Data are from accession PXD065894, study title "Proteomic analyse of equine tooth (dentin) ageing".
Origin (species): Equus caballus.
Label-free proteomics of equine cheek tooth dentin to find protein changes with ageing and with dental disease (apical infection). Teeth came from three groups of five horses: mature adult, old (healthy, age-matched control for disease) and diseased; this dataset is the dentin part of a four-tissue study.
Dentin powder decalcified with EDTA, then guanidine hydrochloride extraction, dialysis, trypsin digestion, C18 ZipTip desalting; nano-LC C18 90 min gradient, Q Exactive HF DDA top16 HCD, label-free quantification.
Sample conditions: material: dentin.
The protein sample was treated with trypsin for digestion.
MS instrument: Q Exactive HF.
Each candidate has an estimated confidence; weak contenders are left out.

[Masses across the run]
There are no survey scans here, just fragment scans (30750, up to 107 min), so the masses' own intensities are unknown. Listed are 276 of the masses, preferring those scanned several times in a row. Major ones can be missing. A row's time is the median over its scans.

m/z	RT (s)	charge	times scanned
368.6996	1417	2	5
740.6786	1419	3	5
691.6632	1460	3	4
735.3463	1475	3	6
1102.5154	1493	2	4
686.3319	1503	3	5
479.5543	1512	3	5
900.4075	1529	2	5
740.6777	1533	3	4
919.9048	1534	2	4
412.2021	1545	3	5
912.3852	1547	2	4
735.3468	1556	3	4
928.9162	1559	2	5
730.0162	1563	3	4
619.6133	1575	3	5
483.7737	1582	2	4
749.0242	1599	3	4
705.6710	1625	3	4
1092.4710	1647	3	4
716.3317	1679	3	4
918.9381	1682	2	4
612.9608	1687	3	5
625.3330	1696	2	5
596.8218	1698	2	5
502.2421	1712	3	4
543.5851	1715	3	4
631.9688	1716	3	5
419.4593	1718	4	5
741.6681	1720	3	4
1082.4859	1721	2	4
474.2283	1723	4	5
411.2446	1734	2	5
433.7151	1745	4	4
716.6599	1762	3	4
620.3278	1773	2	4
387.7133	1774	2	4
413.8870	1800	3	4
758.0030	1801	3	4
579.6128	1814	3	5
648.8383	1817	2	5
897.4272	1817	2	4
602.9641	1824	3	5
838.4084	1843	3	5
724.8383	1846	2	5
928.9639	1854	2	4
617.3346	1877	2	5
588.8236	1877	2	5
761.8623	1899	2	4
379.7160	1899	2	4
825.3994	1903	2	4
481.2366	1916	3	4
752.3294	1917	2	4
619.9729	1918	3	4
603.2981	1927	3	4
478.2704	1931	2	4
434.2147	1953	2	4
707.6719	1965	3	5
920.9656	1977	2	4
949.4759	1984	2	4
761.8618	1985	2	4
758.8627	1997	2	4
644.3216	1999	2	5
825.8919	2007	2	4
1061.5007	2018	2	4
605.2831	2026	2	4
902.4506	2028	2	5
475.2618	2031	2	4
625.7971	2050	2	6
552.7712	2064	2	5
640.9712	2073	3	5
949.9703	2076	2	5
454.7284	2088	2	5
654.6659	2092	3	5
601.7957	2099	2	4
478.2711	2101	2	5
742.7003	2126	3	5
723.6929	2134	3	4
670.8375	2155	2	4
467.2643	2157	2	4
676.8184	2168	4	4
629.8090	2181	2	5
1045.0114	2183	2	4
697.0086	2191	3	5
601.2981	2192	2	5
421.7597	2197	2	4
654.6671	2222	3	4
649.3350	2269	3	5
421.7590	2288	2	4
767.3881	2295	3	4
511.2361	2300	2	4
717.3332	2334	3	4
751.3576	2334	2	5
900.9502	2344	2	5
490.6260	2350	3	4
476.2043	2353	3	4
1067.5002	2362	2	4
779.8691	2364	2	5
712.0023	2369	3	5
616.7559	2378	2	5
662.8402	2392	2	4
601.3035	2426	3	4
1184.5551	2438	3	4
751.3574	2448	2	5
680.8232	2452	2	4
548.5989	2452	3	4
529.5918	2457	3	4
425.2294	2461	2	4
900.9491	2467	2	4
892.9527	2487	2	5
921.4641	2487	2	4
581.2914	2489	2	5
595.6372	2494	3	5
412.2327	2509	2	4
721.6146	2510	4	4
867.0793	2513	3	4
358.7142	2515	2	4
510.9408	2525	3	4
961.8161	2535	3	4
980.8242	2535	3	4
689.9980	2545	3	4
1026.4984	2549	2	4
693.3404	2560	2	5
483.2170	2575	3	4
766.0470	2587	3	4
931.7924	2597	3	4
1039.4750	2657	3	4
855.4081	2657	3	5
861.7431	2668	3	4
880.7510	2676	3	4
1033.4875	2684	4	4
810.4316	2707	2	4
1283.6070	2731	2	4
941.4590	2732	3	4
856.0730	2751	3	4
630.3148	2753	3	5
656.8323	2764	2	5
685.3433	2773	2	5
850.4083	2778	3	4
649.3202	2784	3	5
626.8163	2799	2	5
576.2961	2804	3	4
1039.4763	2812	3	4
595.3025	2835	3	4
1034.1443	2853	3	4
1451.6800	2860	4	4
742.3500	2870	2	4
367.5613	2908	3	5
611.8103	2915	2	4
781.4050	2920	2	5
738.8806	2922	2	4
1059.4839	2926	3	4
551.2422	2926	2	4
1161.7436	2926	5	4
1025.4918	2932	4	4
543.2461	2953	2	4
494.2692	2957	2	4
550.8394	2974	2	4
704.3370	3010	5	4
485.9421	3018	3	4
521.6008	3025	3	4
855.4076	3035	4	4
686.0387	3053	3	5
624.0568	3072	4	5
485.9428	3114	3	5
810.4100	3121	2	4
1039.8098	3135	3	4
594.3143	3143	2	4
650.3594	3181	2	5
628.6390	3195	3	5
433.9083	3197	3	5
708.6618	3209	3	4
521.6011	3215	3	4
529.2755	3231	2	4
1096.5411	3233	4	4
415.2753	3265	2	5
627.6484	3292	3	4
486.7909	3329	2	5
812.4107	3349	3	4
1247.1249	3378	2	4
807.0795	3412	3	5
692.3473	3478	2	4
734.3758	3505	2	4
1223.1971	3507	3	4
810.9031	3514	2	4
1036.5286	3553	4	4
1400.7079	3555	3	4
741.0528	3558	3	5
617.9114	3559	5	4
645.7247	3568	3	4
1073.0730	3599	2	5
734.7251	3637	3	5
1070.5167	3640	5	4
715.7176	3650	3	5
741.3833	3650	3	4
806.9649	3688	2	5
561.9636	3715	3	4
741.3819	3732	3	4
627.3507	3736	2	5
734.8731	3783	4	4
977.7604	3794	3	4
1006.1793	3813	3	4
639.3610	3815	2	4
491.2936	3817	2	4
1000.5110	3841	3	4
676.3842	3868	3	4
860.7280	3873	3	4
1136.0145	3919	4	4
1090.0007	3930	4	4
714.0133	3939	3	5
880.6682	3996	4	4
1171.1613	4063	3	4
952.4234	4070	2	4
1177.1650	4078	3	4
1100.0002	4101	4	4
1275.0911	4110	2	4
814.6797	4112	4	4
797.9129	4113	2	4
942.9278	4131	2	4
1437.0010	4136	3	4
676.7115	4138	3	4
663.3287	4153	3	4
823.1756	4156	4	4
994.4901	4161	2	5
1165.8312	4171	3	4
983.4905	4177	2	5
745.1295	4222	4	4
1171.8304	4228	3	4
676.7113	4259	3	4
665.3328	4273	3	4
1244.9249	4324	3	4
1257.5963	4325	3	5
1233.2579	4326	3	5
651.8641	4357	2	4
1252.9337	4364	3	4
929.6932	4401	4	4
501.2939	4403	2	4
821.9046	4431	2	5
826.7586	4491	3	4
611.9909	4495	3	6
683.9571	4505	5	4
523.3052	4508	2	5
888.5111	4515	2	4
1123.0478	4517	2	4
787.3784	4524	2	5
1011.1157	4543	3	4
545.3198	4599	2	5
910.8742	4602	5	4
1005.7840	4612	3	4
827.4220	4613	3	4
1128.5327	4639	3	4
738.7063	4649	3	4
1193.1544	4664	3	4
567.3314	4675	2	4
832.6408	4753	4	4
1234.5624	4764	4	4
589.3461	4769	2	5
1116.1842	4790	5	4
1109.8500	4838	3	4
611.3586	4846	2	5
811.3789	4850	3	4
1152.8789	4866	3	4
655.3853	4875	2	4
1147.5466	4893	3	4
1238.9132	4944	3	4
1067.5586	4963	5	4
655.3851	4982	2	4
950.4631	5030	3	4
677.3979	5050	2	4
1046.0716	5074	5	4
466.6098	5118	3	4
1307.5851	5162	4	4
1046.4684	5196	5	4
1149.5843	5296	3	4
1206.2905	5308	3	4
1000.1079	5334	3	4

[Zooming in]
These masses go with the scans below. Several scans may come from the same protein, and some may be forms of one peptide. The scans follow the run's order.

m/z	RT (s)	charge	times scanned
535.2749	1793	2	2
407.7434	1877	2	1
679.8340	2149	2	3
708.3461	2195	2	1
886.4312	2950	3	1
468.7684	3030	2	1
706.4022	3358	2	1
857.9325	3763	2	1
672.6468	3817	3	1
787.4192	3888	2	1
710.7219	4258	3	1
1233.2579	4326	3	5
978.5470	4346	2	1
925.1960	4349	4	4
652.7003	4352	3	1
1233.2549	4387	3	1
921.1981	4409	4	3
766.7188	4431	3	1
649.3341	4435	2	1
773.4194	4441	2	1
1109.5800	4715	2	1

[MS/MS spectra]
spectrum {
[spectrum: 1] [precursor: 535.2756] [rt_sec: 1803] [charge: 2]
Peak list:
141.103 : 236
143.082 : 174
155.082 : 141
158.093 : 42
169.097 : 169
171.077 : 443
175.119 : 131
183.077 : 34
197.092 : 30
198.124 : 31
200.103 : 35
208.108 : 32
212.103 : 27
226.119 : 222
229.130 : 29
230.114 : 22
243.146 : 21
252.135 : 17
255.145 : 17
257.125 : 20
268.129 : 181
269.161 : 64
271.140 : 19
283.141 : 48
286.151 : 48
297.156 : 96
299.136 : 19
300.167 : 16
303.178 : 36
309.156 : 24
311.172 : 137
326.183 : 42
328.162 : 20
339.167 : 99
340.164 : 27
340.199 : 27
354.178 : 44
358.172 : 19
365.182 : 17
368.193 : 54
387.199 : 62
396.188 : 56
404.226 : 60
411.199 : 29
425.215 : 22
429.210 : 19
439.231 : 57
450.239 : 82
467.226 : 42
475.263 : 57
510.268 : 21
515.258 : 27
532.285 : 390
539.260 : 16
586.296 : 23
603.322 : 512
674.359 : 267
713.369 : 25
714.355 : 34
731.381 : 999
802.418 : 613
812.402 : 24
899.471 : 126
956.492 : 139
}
Proposed sequence: APGPGSAGNVSR
Conf.: 0.45
Competing matches: APGPGASGNVSR (0.10)
Assignments (best match):
141.103 → a2
158.093 → y1-NH3
169.097 → b2
175.119 → y1
198.124 → a3
208.108 → b3-H2O
212.103 → internal GPG
226.119 → b3
252.135 → internal PGP
271.140 → internal GNV
299.136 → internal GPGS
309.156 → internal PGPG
358.172 → internal GNVS
365.182 → y8-H2O^2
396.188 → internal PGPGS
439.231 → a6
467.226 → b6
475.263 → y4
515.258 → y5-NH3
532.285 → y5
586.296 → y6-NH3
603.322 → y6

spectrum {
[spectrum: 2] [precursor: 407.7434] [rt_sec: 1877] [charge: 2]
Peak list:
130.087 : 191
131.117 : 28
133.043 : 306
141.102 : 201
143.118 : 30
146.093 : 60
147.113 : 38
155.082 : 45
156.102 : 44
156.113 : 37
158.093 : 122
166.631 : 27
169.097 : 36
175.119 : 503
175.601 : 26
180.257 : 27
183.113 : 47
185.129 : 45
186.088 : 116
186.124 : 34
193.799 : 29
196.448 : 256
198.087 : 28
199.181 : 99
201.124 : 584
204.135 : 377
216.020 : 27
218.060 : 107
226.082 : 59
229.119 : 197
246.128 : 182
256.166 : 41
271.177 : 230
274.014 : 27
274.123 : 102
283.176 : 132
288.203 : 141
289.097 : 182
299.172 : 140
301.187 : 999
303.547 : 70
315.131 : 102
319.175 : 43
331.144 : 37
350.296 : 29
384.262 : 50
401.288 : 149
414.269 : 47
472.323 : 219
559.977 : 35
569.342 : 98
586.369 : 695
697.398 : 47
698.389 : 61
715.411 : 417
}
Proposed sequence: VENALIR
Conf.: 0.99
From: Vitamin K-dependent protein S (PROS1, A0A3Q2HAN3)
Assignments:
158.093 → y1-NH3
175.119 → y1
185.129 → internal AL
186.088 → internal NA
201.124 → a2
229.119 → b2
271.177 → y2-NH3
288.203 → y2
299.172 → internal NAL
315.131 → internal ENA
384.262 → y3-NH3
401.288 → y3
472.323 → y4
569.342 → y5-NH3
586.369 → y5
697.398 → y6-H2O
698.389 → y6-NH3
715.411 → y6

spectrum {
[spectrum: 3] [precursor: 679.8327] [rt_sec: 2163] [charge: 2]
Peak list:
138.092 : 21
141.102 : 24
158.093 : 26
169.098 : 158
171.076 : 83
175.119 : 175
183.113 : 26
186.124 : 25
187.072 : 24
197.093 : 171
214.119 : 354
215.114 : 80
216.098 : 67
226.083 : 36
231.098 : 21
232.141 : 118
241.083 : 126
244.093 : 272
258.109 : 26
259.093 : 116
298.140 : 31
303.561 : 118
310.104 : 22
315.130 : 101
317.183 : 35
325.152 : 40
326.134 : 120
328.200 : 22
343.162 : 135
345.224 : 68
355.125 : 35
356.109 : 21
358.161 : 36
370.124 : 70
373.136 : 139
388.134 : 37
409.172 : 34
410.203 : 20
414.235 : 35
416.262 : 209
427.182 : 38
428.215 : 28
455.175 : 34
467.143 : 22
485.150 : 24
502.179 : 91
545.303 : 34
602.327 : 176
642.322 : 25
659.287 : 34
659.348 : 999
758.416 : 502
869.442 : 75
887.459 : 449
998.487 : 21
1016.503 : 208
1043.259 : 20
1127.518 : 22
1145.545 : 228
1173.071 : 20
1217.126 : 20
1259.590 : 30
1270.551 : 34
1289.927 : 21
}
Proposed sequence: VNEEEVGGEALGR
Conf.: 0.99
From: Hemoglobin subunit beta (HBB, P02062) (or a close relative)
Assignments:
158.093 → y1-NH3
175.119 → y1
186.124 → a2
187.072 → internal GE
197.093 → b2-NH3
214.119 → b2
215.114 → y2-NH3
216.098 → internal NE-CO
226.083 → internal NE-H2O
231.098 → internal EE-CO
232.141 → y2
241.083 → internal EE-H2O
244.093 → internal NE
258.109 → internal GEA
259.093 → internal EE
315.130 → internal GGEA
325.152 → b3-H2O
326.134 → b3-NH3
328.200 → y3-NH3
343.162 → b3
345.224 → y3
355.125 → internal NEE-H2O
358.161 → internal EEV
370.124 → internal EEE-H2O
373.136 → internal NEE
388.134 → internal EEE
416.262 → y4
455.175 → b4-NH3
502.179 → internal NEEE
545.303 → y5
602.327 → y6
642.322 → y7-NH3
659.348 → y7
758.416 → y8
869.442 → y9-H2O
887.459 → y9
998.487 → y10-H2O
1016.503 → y10
1127.518 → b11
1145.545 → y11
1259.590 → y12

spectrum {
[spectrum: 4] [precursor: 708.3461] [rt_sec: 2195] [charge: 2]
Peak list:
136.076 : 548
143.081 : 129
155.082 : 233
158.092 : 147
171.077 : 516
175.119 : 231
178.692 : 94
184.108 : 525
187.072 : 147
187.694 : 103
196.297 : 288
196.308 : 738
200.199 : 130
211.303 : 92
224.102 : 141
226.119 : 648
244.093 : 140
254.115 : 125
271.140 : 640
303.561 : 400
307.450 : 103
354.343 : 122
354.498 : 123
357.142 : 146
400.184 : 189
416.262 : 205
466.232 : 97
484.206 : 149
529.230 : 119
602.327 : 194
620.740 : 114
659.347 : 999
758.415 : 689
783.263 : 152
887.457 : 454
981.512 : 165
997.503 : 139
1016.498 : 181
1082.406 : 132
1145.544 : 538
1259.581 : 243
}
Compared with scan 3, the neutral mass is about 57.03 Da heavier. The peaks in common include that scan's y4, y6, y7, y8, y9, y10, y11 and y12. Moved by the same mass: scan 3's b2 to 271.140, b3 to 400.184.
Proposed sequence: [+57.0215]-VNEEEVGGEALGR
Conf.: 0.65
From: Hemoglobin subunit beta (HBB, P02062) (or a close relative), if the peptide is right
Assignments:
158.092 → y1-NH3
175.119 → y1
187.072 → internal GE
244.093 → internal NE
254.115 → b2-NH3
271.140 → b2
400.184 → b3
416.262 → y4
529.230 → b4
602.327 → y6
659.347 → y7
758.415 → y8
887.457 → y9
1016.498 → y10
1145.544 → y11
1259.581 → y12

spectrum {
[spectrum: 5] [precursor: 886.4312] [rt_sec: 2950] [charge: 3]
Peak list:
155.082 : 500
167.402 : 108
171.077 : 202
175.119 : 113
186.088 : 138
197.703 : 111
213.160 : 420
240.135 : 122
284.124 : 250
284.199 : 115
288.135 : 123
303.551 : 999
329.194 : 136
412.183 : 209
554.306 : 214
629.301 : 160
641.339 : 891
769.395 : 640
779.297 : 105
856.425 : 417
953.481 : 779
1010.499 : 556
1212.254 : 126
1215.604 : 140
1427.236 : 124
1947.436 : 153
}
Proposed sequence: GFSGLQGPPGPPGSPGEQGPSGASGPAGPR
Conf.: 0.90
From: Collagen type I alpha 1 chain (COL1A1, A0A9L0RB71)
Assignments:
155.082 → internal GP
175.119 → y1
186.088 → internal QG
284.124 → internal PGE
329.194 → y3
412.183 → internal PGEQ
554.306 → y6
629.301 → b7-H2O
641.339 → y7
769.395 → y9
856.425 → y10
953.481 → y11
1010.499 → y12

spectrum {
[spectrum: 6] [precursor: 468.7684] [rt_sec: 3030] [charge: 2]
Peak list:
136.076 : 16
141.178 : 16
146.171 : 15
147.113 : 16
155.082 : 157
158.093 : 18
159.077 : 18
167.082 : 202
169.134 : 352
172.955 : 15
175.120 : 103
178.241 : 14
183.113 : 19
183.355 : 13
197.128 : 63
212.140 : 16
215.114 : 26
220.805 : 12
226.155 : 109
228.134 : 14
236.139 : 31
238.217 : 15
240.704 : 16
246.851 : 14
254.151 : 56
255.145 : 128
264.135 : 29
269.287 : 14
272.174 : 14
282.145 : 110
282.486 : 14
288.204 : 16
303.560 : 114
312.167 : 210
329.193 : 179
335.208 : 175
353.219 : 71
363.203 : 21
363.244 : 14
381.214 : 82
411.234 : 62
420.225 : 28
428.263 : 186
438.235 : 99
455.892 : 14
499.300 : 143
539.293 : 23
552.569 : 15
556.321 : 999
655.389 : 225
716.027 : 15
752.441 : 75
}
Proposed sequence: VPSPGLGPGR
Conf.: 0.95
From: DNA topoisomerase (TOP3B, A0A9L0R0F8)
Assignments:
155.082 → internal PG
158.093 → y1-NH3
169.134 → a2
175.120 → y1
197.128 → b2
215.114 → y2-NH3
228.134 → internal GLG
264.135 → internal PSP-H2O
282.145 → internal PSP
312.167 → y3-NH3
329.193 → y3
353.219 → a4
363.203 → b4-H2O
381.214 → b4
420.225 → b5-H2O
438.235 → b5
499.300 → y5
539.293 → y6-NH3
556.321 → y6

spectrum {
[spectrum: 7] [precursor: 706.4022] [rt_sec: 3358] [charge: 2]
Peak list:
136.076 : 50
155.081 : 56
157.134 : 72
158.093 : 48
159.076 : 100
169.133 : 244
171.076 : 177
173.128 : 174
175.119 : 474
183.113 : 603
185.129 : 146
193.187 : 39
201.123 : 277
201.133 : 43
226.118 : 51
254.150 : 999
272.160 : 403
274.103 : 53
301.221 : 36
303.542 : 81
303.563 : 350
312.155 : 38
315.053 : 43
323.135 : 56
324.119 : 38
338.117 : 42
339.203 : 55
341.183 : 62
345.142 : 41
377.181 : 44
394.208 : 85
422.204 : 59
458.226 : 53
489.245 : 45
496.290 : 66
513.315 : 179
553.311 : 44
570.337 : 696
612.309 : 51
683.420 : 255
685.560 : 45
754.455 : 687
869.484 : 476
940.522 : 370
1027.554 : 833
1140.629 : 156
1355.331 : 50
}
Proposed sequence: LSALSADALGPLQR
Conf.: 0.99
From: Insulin-like growth factor-binding protein complex acid labile subunit (IGFALS, A0A3Q2LBE4)
Assignments:
155.081 → internal GP
157.134 → internal AL-CO
158.093 → y1-NH3
159.076 → internal SA
173.128 → a2
175.119 → y1
183.113 → b2-H2O
185.129 → internal AL
201.123 → b2
254.150 → b3-H2O
272.160 → b3
274.103 → internal SAD
339.203 → internal PLQ
345.142 → internal SADA
496.290 → y4-NH3
513.315 → y4
553.311 → y5-NH3
570.337 → y5
683.420 → y6
754.455 → y7
869.484 → y8
940.522 → y9
1027.554 → y10
1140.629 → y11

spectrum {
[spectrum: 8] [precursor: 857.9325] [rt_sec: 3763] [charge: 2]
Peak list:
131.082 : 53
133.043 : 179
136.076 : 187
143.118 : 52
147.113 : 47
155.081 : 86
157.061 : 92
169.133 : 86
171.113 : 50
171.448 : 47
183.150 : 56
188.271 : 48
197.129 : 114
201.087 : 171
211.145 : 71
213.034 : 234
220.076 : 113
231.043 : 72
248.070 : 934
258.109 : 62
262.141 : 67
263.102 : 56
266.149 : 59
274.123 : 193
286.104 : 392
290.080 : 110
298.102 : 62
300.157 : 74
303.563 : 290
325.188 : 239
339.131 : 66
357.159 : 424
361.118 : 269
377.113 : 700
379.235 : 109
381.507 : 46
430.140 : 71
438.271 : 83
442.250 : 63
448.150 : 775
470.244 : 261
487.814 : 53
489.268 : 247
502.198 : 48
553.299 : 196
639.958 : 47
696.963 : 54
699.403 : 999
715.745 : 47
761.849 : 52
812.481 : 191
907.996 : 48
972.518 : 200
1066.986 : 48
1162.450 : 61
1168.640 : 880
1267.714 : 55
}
Proposed sequence: SC[+57.0215]EAVPVC[+57.0215]LPLNLDK
Conf.: 0.99
From: Vitamin K-dependent protein S (PROS1, A0A3Q2HAN3)
Assignments:
133.043 → C(cam) immonium
143.118 → internal AV-CO
147.113 → y1
169.133 → internal VP-CO
171.113 → internal AV
183.150 → internal LP-CO
197.129 → internal VP
201.087 → internal EA
211.145 → internal LP
220.076 → a2
248.070 → b2
262.141 → y2
274.123 → internal C[+57.0215]L
290.080 → internal C[+57.0215]E
300.157 → internal EAV
325.188 → internal PLN
357.159 → internal PVC[+57.0215]
361.118 → internal C[+57.0215]EA
377.113 → b3
430.140 → b4-H2O
438.271 → internal LPLN
448.150 → b4
470.244 → internal PVC[+57.0215]L
489.268 → y4
553.299 → internal PLNLD
699.403 → y6
812.481 → y7
972.518 → y8
1168.640 → y10
1267.714 → y11

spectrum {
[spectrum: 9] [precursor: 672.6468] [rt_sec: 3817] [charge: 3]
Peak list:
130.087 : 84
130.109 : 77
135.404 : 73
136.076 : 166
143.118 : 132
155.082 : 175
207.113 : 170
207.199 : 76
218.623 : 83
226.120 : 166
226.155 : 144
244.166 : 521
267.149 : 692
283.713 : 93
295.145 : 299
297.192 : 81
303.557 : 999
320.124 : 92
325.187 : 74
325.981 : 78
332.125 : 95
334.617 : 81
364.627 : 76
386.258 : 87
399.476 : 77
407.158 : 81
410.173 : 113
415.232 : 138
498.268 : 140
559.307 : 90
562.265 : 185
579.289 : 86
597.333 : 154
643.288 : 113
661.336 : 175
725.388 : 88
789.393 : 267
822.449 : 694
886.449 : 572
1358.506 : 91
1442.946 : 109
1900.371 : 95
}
Proposed sequence: FFDSFGDLSNPGAVM[+15.9949]GNPK
Conf.: 0.90
From: Hemoglobin subunit beta (HBB, P02062) (or a close relative)
Assignments:
130.087 → y1-NH3
226.120 → internal PGA
226.155 → y2-H2O
244.166 → y2
267.149 → a2
295.145 → b2
320.124 → internal FGD
325.187 → internal PGAV
407.158 → internal DSFG
410.173 → b3
415.232 → y4
498.268 → y5-CH4SO
562.265 → y5
597.333 → y6-CH4SO
661.336 → y6
789.393 → y8
822.449 → y9-CH4SO
886.449 → y9

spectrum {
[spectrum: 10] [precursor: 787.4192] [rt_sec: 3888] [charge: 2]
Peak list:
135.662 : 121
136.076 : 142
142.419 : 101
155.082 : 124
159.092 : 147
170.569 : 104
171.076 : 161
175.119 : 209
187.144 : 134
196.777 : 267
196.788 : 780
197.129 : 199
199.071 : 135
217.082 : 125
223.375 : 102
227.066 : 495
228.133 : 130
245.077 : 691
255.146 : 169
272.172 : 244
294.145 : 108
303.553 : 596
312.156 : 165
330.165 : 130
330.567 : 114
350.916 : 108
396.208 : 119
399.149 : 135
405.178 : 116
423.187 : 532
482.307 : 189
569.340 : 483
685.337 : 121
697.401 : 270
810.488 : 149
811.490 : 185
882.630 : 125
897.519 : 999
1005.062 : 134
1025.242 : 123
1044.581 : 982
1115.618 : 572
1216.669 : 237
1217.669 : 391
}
Proposed sequence: EDLTAFSLQSPLPR
Conf.: 0.99
From: Amine oxidase (AOC2, A0A9L0TLM3)
Assignments:
175.119 → y1
217.082 → a2
227.066 → b2-H2O
245.077 → b2
255.146 → y2-NH3
272.172 → y2
330.165 → a3
482.307 → y4
569.340 → y5
697.401 → y6
810.488 → y7
897.519 → y8
1044.581 → y9
1115.618 → y10
1216.669 → y11

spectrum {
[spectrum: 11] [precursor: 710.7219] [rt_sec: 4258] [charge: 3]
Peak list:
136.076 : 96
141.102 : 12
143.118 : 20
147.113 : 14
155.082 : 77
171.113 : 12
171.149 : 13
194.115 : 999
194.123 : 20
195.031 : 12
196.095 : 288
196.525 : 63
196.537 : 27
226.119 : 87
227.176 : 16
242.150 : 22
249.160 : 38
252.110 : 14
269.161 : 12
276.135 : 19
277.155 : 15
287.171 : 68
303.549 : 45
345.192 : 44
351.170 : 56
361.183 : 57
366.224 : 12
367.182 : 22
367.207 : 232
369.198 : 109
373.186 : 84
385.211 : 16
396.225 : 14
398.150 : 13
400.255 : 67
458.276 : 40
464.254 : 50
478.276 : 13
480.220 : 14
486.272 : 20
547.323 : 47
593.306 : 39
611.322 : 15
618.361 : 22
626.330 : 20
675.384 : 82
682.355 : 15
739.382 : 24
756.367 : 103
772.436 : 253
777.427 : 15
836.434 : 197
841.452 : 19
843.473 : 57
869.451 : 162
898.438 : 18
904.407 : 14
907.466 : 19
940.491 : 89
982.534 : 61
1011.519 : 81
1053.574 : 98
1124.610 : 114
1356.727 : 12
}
Proposed sequence: LYLDHNLIAAVAPGAFLGM[+15.9949]K
Conf.: 0.99
From: Insulin-like growth factor-binding protein complex acid labile subunit (IGFALS, A0A3Q2LBE4)
Assignments:
136.076 → Y immonium
147.113 → y1
226.119 → internal APG
242.150 → internal AAV
249.160 → a2
276.135 → internal GAF
277.155 → b2
287.171 → y3-CH4SO
351.170 → y3
373.186 → internal PGAF
400.255 → y4-CH4SO
464.254 → y4
478.276 → internal HNLI
480.220 → internal LDHN
486.272 → internal PGAFL
547.323 → y5-CH4SO
611.322 → y5
618.361 → y6-CH4SO
675.384 → y7-CH4SO
682.355 → y6
739.382 → y7
756.367 → b6
772.436 → y8-CH4SO
836.434 → y8
841.452 → a7
843.473 → y9-CH4SO
869.451 → b7
907.466 → y9
982.534 → b8
1053.574 → b9
1124.610 → b10

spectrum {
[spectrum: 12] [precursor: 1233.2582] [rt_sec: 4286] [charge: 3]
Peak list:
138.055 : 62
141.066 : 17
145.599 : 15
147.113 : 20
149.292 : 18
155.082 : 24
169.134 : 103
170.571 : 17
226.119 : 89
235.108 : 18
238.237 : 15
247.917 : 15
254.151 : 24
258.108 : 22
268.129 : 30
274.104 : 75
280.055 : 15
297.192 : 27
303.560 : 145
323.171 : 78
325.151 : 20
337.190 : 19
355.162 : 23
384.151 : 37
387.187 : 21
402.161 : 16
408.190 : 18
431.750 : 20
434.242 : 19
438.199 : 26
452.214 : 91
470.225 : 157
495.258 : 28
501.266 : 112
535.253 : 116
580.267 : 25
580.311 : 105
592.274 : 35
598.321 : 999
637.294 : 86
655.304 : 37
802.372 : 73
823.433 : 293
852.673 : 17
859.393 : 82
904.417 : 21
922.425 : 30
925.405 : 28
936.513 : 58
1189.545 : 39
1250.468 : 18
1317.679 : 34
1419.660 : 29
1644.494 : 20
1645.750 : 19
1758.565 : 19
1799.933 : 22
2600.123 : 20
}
Proposed sequence: TGDAGPVGPP[+15.9949]GP[+15.9949]PGP[+15.9949]P[+15.9949]GPPGPPSGGFDFSFLPQPPQEK
Conf.: 0.10
Competing matches: TGDAGPVGP[+15.9949]PGPP[+15.9949]GP[+15.9949]P[+15.9949]GPPGPPSGGFDFSFLPQPPQEK (0.10); TGDAGPVGP[+15.9949]PGP[+15.9949]PGPP[+15.9949]GPP[+15.9949]GPPSGGFDFSFLPQPPQEK (0.10)
From: Collagen type I alpha 1 chain (COL1A1, A0A9L0RB71), if the peptide is right
Assignments (best match):
141.066 → b2-H2O
147.113 → y1
155.082 → internal GP
226.119 → internal PQ
235.108 → internal FS
254.151 → internal GPV
258.108 → internal QE
268.129 → internal GPP[+15.9949]
274.104 → b3
323.171 → internal PQP
325.151 → internal GPP[+15.9949]G
355.162 → internal PQE
384.151 → b5-H2O
387.187 → y3-NH3
402.161 → b5
438.199 → internal P[+15.9949]GP[+15.9949]PG
452.214 → internal PPQE
495.258 → internal FSFL
501.266 → y4
535.253 → internal PP[+15.9949]GP[+15.9949]PG
580.267 → b7-H2O
580.311 → y5-H2O
598.321 → y5
637.294 → b8-H2O
655.304 → b8
823.433 → y7
904.417 → b11-H2O
922.425 → b11
936.513 → y8
1189.545 → b14
1317.679 → y11

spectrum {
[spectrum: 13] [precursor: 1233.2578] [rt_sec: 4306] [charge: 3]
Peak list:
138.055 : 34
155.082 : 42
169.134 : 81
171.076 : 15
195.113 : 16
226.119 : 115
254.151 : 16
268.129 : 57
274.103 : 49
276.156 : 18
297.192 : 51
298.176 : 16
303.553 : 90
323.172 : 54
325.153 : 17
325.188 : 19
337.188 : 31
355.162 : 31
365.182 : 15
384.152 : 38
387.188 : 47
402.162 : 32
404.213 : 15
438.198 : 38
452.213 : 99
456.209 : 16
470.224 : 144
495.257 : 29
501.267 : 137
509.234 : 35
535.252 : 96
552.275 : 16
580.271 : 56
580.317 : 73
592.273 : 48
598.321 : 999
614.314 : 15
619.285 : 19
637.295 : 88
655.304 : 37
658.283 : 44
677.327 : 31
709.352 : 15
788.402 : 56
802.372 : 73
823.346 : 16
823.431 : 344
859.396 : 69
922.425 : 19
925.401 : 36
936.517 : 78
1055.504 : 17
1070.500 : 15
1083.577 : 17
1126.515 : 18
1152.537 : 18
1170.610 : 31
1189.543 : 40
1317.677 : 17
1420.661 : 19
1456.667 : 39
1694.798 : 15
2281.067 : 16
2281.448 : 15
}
Proposed sequence: TGDAGPVGPP[+15.9949]GP[+15.9949]PGPP[+15.9949]GP[+15.9949]PGPPSGGFDFSFLPQPPQEK
Conf.: 0.10
Competing matches: TGDAGPVGP[+15.9949]PGPP[+15.9949]GPP[+15.9949]GP[+15.9949]PGPPSGGFDFSFLPQPPQEK (0.10); TGDAGPVGP[+15.9949]PGP[+15.9949]PGPP[+15.9949]GPP[+15.9949]GPPSGGFDFSFLPQPPQEK (0.10)
From: Collagen type I alpha 1 chain (COL1A1, A0A9L0RB71), if the peptide is right
Assignments (best match):
155.082 → internal GP
171.076 → internal P[+15.9949]G
195.113 → internal PP
226.119 → internal PQ
254.151 → internal GPV
268.129 → internal GPP[+15.9949]
274.103 → b3
276.156 → y2
323.172 → internal PQP
325.153 → internal GPP[+15.9949]G
325.188 → internal AGPV
355.162 → internal PQE
365.182 → internal P[+15.9949]PGP
384.152 → b5-H2O
387.188 → y3-NH3
402.162 → b5
404.213 → y3
438.198 → internal P[+15.9949]GP[+15.9949]PG
452.213 → internal PPQE
495.257 → internal FSFL
501.267 → y4
535.252 → internal PP[+15.9949]GP[+15.9949]PG
580.271 → b7-H2O
598.321 → y5
637.295 → b8-H2O
655.304 → b8
677.327 → internal PQPPQE
709.352 → y6-NH3
823.431 → y7
922.425 → b11
936.517 → y8
1083.577 → y9
1170.610 → y10
1189.543 → b14
1317.677 → y11
1456.667 → b17

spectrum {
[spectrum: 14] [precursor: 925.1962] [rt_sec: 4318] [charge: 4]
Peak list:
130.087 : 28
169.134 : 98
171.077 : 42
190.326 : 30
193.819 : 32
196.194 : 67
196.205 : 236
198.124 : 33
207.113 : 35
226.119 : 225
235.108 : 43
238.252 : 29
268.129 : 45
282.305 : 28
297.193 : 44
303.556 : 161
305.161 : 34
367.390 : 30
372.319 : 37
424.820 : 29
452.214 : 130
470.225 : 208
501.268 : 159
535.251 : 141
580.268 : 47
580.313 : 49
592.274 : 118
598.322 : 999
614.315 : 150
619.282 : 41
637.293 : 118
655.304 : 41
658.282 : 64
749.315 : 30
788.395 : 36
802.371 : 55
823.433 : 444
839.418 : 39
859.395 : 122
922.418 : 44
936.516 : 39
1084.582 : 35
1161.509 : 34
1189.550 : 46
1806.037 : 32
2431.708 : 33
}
Proposed sequence: TGDAGPVGPP[+15.9949]GP[+15.9949]PGP[+15.9949]P[+15.9949]GPPGPPSGGFDFSFLPQPPQEK
Conf.: 0.10
Competing matches: TGDAGPVGP[+15.9949]PGPP[+15.9949]GP[+15.9949]P[+15.9949]GPPGPPSGGFDFSFLPQPPQEK (0.10); TGDAGPVGP[+15.9949]PGP[+15.9949]PGPP[+15.9949]GPP[+15.9949]GPPSGGFDFSFLPQPPQEK (0.10)
From: Collagen type I alpha 1 chain (COL1A1, A0A9L0RB71), if the peptide is right
Assignments (best match):
130.087 → y1-NH3
171.077 → internal P[+15.9949]G
198.124 → internal PQ-CO
207.113 → internal FS-CO
226.119 → internal PQ
235.108 → internal FS
268.129 → internal GPP[+15.9949]
452.214 → internal PPQE
501.268 → y4
535.251 → internal PP[+15.9949]GP[+15.9949]PG
580.268 → b7-H2O
580.313 → y5-H2O
598.322 → y5
637.293 → b8-H2O
655.304 → b8
823.433 → y7
922.418 → b11
936.516 → y8
1189.550 → b14

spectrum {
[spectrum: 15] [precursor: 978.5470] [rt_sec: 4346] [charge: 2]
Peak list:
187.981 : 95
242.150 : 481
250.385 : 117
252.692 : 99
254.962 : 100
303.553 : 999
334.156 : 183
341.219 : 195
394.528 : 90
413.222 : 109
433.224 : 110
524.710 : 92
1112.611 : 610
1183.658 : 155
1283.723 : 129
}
Proposed sequence: IQVFWVAPPAGTGC[+57.0215]VILK
Conf.: 0.60
From: Spondin-1 (SPON1, A0A9L0RRE8), if the peptide is right
Assignments:
242.150 → b2
334.156 → internal FW
341.219 → b3
433.224 → internal VFW
1112.611 → y11
1183.658 → y12

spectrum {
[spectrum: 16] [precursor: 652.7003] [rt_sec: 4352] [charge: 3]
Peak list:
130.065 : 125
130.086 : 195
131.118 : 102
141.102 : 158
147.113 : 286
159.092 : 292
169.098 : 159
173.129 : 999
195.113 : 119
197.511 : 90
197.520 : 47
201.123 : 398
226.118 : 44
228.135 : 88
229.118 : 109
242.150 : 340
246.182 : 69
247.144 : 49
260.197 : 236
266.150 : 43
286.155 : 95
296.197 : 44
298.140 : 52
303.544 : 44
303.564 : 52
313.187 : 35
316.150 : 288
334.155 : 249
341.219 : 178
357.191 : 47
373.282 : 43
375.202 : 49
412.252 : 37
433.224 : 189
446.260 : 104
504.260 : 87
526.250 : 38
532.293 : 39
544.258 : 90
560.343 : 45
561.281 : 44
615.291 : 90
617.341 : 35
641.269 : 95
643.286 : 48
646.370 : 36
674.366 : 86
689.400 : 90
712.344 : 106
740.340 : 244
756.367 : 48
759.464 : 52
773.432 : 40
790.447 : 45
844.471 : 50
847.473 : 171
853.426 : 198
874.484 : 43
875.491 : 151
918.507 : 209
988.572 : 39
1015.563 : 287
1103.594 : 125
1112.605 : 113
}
Proposed sequence: IQVFWVAPPAGTGC[+57.0215]VILK
Conf.: 0.99
From: Spondin-1 (SPON1, A0A9L0RRE8)
Assignments:
130.086 → y1-NH3
147.113 → y1
159.092 → W immonium
226.118 → internal PAG
242.150 → b2
260.197 → y2
266.150 → internal APP
341.219 → b3
357.191 → internal WVA
373.282 → y3
375.202 → internal QVF
433.224 → internal VFW
504.260 → internal FWVA
532.293 → internal VFWV
561.281 → internal QVFW
646.370 → a5
674.366 → b5
689.400 → y6
773.432 → b6
790.447 → y7
844.471 → b7
847.473 → y8
918.507 → y9
1015.563 → y10
1112.605 → y11
Probable second peptide in the scan: SLDLDSIIAEVK [z=2] - b2 201.123, y2 246.182, b3 316.150, y4 446.260, b5 544.258, y7 759.464, y8 874.484

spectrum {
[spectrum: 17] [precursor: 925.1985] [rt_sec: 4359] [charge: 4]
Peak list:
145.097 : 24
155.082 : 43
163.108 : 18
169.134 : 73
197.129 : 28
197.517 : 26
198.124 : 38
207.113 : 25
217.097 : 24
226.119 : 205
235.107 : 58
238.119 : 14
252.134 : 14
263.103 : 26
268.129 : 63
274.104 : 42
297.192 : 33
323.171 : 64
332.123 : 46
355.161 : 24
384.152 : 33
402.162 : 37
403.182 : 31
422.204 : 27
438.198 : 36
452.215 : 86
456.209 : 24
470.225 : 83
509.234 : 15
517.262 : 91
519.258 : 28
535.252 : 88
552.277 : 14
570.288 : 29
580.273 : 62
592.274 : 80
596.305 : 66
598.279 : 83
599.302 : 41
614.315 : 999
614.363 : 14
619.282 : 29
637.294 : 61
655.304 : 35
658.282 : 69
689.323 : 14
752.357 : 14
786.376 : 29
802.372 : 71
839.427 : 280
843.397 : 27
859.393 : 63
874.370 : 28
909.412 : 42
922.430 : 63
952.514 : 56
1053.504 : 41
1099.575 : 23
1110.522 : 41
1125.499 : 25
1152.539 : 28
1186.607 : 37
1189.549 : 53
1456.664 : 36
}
Proposed sequence: TGDAGPVGPP[+15.9949]GPP[+15.9949]GP[+15.9949]PGPPGPPSGGFDFSFLPQPP[+15.9949]QEK
Conf.: 0.15
Competing matches: TGDAGPVGPP[+15.9949]GP[+15.9949]PGPP[+15.9949]GPPGPPSGGFDFSFLPQPP[+15.9949]QEK (0.15)
From: Collagen type I alpha 1 chain (COL1A1, A0A9L0RB71), if the peptide is right
Assignments (best match):
155.082 → internal GP
169.134 → internal PV-CO
197.129 → internal PV
198.124 → internal PQ-CO
207.113 → internal FS-CO
217.097 → internal FS-H2O
226.119 → internal PQ
235.107 → internal FS
252.134 → internal PGP
263.103 → internal FD
268.129 → internal GPP[+15.9949]
274.104 → b3
323.171 → internal PQP
384.152 → b5-H2O
402.162 → b5
438.198 → internal P[+15.9949]GPP[+15.9949]G
517.262 → y4
519.258 → internal P[+15.9949]PGPPG
535.252 → internal PP[+15.9949]GPP[+15.9949]G
570.288 → a7
580.273 → b7-H2O
596.305 → y5-H2O
598.279 → b7
614.315 → y5
637.294 → b8-H2O
655.304 → b8
752.357 → b9
839.427 → y7
922.430 → b11
952.514 → y8
1099.575 → y9
1186.607 → y10
1189.549 → b14
1456.664 → b17

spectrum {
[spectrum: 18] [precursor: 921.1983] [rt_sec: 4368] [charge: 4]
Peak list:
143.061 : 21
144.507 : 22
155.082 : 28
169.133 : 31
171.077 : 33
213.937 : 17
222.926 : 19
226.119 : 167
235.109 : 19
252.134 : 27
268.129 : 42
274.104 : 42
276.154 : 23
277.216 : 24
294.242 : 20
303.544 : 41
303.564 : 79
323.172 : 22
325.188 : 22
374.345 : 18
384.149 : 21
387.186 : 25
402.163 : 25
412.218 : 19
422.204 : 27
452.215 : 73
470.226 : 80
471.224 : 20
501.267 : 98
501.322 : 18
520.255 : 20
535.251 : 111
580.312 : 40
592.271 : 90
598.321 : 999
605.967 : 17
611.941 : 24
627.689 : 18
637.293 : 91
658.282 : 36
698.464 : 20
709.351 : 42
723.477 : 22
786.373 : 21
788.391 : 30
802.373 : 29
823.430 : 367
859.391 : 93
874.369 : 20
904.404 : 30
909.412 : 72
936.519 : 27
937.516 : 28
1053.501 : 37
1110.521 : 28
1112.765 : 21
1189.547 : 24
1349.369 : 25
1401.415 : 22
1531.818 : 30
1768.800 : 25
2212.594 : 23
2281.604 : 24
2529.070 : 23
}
Proposed sequence: TGDAGPVGP[+15.9949]PGPP[+15.9949]GP[+15.9949]PGPPGPPSGGFDFSFLPQPPQEK
Conf.: 0.20
Competing matches: TGDAGPVGP[+15.9949]P[+15.9949]GPPGP[+15.9949]PGPPGPPSGGFDFSFLPQPPQEK (0.10)
From: Collagen type I alpha 1 chain (COL1A1, A0A9L0RB71), if the peptide is right
Assignments (best match):
155.082 → internal GP
171.077 → internal GP[+15.9949]
226.119 → internal PQ
235.109 → internal FS
252.134 → internal PGP
268.129 → internal GP[+15.9949]P
274.104 → b3
276.154 → y2
323.172 → internal PQP
325.188 → internal AGPV
384.149 → b5-H2O
387.186 → y3-NH3
402.163 → b5
412.218 → y7^2
422.204 → internal PGPP[+15.9949]G
452.215 → internal PPQE
501.267 → y4
535.251 → internal P[+15.9949]PGPP[+15.9949]G
580.312 → y5-H2O
598.321 → y5
637.293 → b8-H2O
709.351 → y6-NH3
823.430 → y7
936.519 → y8
937.516 → y8 13C
1189.547 → b14

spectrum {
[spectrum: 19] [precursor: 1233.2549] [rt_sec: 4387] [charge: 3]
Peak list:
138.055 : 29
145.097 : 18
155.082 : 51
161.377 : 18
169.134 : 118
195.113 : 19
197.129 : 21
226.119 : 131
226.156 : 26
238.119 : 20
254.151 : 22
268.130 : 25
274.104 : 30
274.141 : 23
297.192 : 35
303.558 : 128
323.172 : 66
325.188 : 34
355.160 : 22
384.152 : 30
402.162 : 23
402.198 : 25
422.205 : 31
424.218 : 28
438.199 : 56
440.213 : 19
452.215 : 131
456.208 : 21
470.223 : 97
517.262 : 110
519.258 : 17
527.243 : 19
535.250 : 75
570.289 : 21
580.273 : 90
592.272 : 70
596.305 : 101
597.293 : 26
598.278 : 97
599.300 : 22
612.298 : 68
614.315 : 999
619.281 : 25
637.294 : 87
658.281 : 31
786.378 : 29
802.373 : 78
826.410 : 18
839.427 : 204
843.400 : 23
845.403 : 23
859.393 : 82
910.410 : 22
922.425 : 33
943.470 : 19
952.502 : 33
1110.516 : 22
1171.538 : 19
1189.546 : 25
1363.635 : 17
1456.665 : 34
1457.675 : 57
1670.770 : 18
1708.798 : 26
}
Proposed sequence: TGDAGPVGPP[+15.9949]GP[+15.9949]PGP[+15.9949]PGPPGPPSGGFDFSFLPQPP[+15.9949]QEK
Conf.: 0.10
Competing matches: TGDAGPVGP[+15.9949]PGPP[+15.9949]GP[+15.9949]PGPPGPPSGGFDFSFLPQPP[+15.9949]QEK (0.10); TGDAGPVGP[+15.9949]PGP[+15.9949]PGPP[+15.9949]GPPGPPSGGFDFSFLPQPP[+15.9949]QEK (0.10)
From: Collagen type I alpha 1 chain (COL1A1, A0A9L0RB71), if the peptide is right
Assignments (best match):
155.082 → internal GP
169.134 → internal PV-CO
195.113 → internal PP
197.129 → internal PV
226.119 → internal PQ
254.151 → internal GPV
268.130 → internal GPP[+15.9949]
274.104 → b3
323.172 → internal PQP
325.188 → internal AGPV
384.152 → b5-H2O
402.162 → b5
422.205 → internal PGP[+15.9949]PG
438.199 → internal P[+15.9949]GP[+15.9949]PG
517.262 → y4
519.258 → internal PGP[+15.9949]PGP
535.250 → internal PP[+15.9949]GP[+15.9949]PG
570.289 → a7
580.273 → b7-H2O
596.305 → y5-H2O
597.293 → y5-NH3
598.278 → b7
614.315 → y5
637.294 → b8-H2O
839.427 → y7
922.425 → b11
952.502 → y8
1171.538 → b14-H2O
1189.546 → b14
1456.665 → b17
1457.675 → b17 13C

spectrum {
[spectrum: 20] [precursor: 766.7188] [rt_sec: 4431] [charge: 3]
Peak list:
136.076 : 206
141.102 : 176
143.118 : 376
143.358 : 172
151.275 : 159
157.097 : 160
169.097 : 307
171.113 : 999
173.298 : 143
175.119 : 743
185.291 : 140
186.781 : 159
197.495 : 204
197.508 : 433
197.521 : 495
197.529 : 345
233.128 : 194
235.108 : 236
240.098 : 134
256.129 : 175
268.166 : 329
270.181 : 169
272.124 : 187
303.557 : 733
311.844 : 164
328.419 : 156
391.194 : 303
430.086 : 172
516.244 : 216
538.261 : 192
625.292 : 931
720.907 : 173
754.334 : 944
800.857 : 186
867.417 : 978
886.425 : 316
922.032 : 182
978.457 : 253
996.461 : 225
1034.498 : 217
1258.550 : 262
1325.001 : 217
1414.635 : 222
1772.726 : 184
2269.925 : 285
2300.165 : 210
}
Proposed sequence: VAVPYSPAVGVDFELESFSER
Conf.: 0.99
From: Carboxypeptidase E (CPE, A0A9L0RG82)
Assignments:
136.076 → Y immonium
141.102 → internal PA-CO
143.118 → a2
157.097 → internal VG
169.097 → internal PA
171.113 → b2
175.119 → y1
235.108 → internal SF
256.129 → internal SPA
268.166 → internal AVP
270.181 → b3
272.124 → internal GVD
391.194 → y3
516.244 → internal PYSPA
538.261 → y4
625.292 → y5
754.334 → y6
867.417 → y7
978.457 → y8-H2O
996.461 → y8
1258.550 → y10
1414.635 → y12

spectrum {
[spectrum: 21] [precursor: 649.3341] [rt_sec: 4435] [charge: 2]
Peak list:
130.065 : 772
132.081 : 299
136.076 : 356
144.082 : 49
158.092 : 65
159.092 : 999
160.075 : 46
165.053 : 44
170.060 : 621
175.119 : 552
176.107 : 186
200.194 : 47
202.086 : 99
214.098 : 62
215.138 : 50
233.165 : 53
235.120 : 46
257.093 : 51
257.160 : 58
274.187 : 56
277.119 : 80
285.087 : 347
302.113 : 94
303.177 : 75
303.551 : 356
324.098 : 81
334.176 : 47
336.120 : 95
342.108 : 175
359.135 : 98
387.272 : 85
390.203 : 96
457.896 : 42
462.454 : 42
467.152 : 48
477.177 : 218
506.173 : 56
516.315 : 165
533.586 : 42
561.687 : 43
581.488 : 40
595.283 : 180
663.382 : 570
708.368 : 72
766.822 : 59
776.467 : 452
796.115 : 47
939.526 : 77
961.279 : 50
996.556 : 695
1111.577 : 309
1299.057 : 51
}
Proposed sequence: WN[+0.9840]GYLFELVR
Conf.: 0.99
From: Histidine-rich glycoprotein (hrg, A0A915VF08)
Assignments:
136.076 → Y immonium
158.092 → y1-NH3
159.092 → W immonium
175.119 → y1
257.160 → y2-NH3
274.187 → y2
277.119 → internal FE
285.087 → b2-NH3
302.113 → b2
334.176 → internal GYL
336.120 → internal N[+0.9840]GY
342.108 → b3-NH3
359.135 → b3
387.272 → y3
390.203 → internal LFE
516.315 → y4
663.382 → y5
776.467 → y6
939.526 → y7
996.556 → y8
1111.577 → y9

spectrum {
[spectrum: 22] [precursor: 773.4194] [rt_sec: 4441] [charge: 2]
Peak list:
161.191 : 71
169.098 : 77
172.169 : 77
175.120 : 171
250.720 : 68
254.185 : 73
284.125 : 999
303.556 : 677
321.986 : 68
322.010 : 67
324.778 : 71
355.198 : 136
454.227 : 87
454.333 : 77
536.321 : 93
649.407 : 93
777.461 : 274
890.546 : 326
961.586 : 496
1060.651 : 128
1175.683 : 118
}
Proposed sequence: SDPADVAIQLTFLR
Conf.: 0.99
From: Collagen type I alpha 1 chain (COL1A1, A0A9L0RB71)
Assignments:
175.120 → y1
284.125 → internal DPA
454.227 → internal PADVA
536.321 → y4
649.407 → y5
777.461 → y6
890.546 → y7
961.586 → y8
1060.651 → y9
1175.683 → y10

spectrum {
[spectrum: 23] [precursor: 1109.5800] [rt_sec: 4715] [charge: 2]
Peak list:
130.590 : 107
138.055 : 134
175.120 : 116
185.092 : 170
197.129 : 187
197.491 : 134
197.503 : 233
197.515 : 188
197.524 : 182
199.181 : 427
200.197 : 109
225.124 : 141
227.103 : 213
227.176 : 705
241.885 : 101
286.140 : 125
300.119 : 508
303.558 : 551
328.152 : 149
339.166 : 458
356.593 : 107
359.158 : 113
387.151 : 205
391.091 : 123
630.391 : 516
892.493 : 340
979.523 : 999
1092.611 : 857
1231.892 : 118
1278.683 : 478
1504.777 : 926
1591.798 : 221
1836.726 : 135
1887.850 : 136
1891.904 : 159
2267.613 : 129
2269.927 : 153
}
Proposed sequence: LLTPSDSPEWLSFDVTGVVR
Conf.: 0.90
From: Transforming growth factor beta-1 proprotein (TGFB1, O19011)
Assignments:
175.120 → y1
185.092 → internal PS
199.181 → a2
227.103 → internal PE
227.176 → b2
286.140 → internal TPS
300.119 → internal PSD
387.151 → internal PSDS
630.391 → y6
892.493 → y8
979.523 → y9
1092.611 → y10
1278.683 → y11
1504.777 → y13
1591.798 → y14

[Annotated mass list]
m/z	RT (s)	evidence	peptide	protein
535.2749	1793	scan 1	APGPGSAGNVSR (only a guess)	-
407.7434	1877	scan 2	VENALIR	PROS1
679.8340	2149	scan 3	VNEEEVGGEALGR	HBB (or a close relative)
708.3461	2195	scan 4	[+57.0215]-VNEEEVGGEALGR (uncertain)	HBB (or a close relative), if the peptide is right
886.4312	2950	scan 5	GFSGLQGPPGPPGSPGEQGPSGASGPAGPR	COL1A1
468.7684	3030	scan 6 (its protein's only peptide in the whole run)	VPSPGLGPGR	TOP3B (rests on one peptide)
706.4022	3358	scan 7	LSALSADALGPLQR	IGFALS
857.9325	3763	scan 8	SC[+57.0215]EAVPVC[+57.0215]LPLNLDK	PROS1
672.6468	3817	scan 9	FFDSFGDLSNPGAVM[+15.9949]GNPK	HBB (or a close relative)
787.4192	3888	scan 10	EDLTAFSLQSPLPR	AOC2
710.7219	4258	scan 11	LYLDHNLIAAVAPGAFLGM[+15.9949]K	IGFALS
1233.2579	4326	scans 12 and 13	TGDAGPVGPP[+15.9949]GP[+15.9949]PGPP[+15.9949]GP[+15.9949]PGPPSGGFDFSFLPQPPQEK (only a guess)	COL1A1, if the peptide is right
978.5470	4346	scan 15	IQVFWVAPPAGTGC[+57.0215]VILK (uncertain)	SPON1, if the peptide is right
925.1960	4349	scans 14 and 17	TGDAGPVGPP[+15.9949]GPP[+15.9949]GP[+15.9949]PGPPGPPSGGFDFSFLPQPP[+15.9949]QEK (only a guess)	COL1A1, if the peptide is right
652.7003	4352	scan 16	IQVFWVAPPAGTGC[+57.0215]VILK	SPON1
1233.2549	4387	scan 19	TGDAGPVGPP[+15.9949]GP[+15.9949]PGP[+15.9949]PGPPGPPSGGFDFSFLPQPP[+15.9949]QEK (only a guess)	COL1A1, if the peptide is right
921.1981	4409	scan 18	TGDAGPVGP[+15.9949]PGPP[+15.9949]GP[+15.9949]PGPPGPPSGGFDFSFLPQPPQEK (only a guess)	COL1A1, if the peptide is right
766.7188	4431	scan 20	VAVPYSPAVGVDFELESFSER	CPE
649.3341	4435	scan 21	WN[+0.9840]GYLFELVR	hrg
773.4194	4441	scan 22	SDPADVAIQLTFLR	COL1A1
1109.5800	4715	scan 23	LLTPSDSPEWLSFDVTGVVR	TGFB1

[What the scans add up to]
- Scans 2 and 8: 2 peptides of Vitamin K-dependent protein S (PROS1, A0A3Q2HAN3). These scans cover residues 518-532 and 671-677 of its 912 residues.
- Scans 3 and 9: 2 peptides of Hemoglobin subunit beta (HBB, P02062). These scans cover residues 18-30 and 41-59 of its 146 residues. Scan 4 may belong here too.
- Scans 5 and 22: 2 peptides of Collagen type I alpha 1 chain (COL1A1, A0A9L0RB71). These scans cover residues 1103-1132 and 1334-1347 of its 1455 residues. Scans 12, 13, 14, 17, 18 and 19 may belong here too.
- Scans 7 and 11: 2 peptides of Insulin-like growth factor-binding protein complex acid labile subunit (IGFALS, A0A3Q2LBE4). These scans cover residues 485-504 and 708-721 of its 843 residues.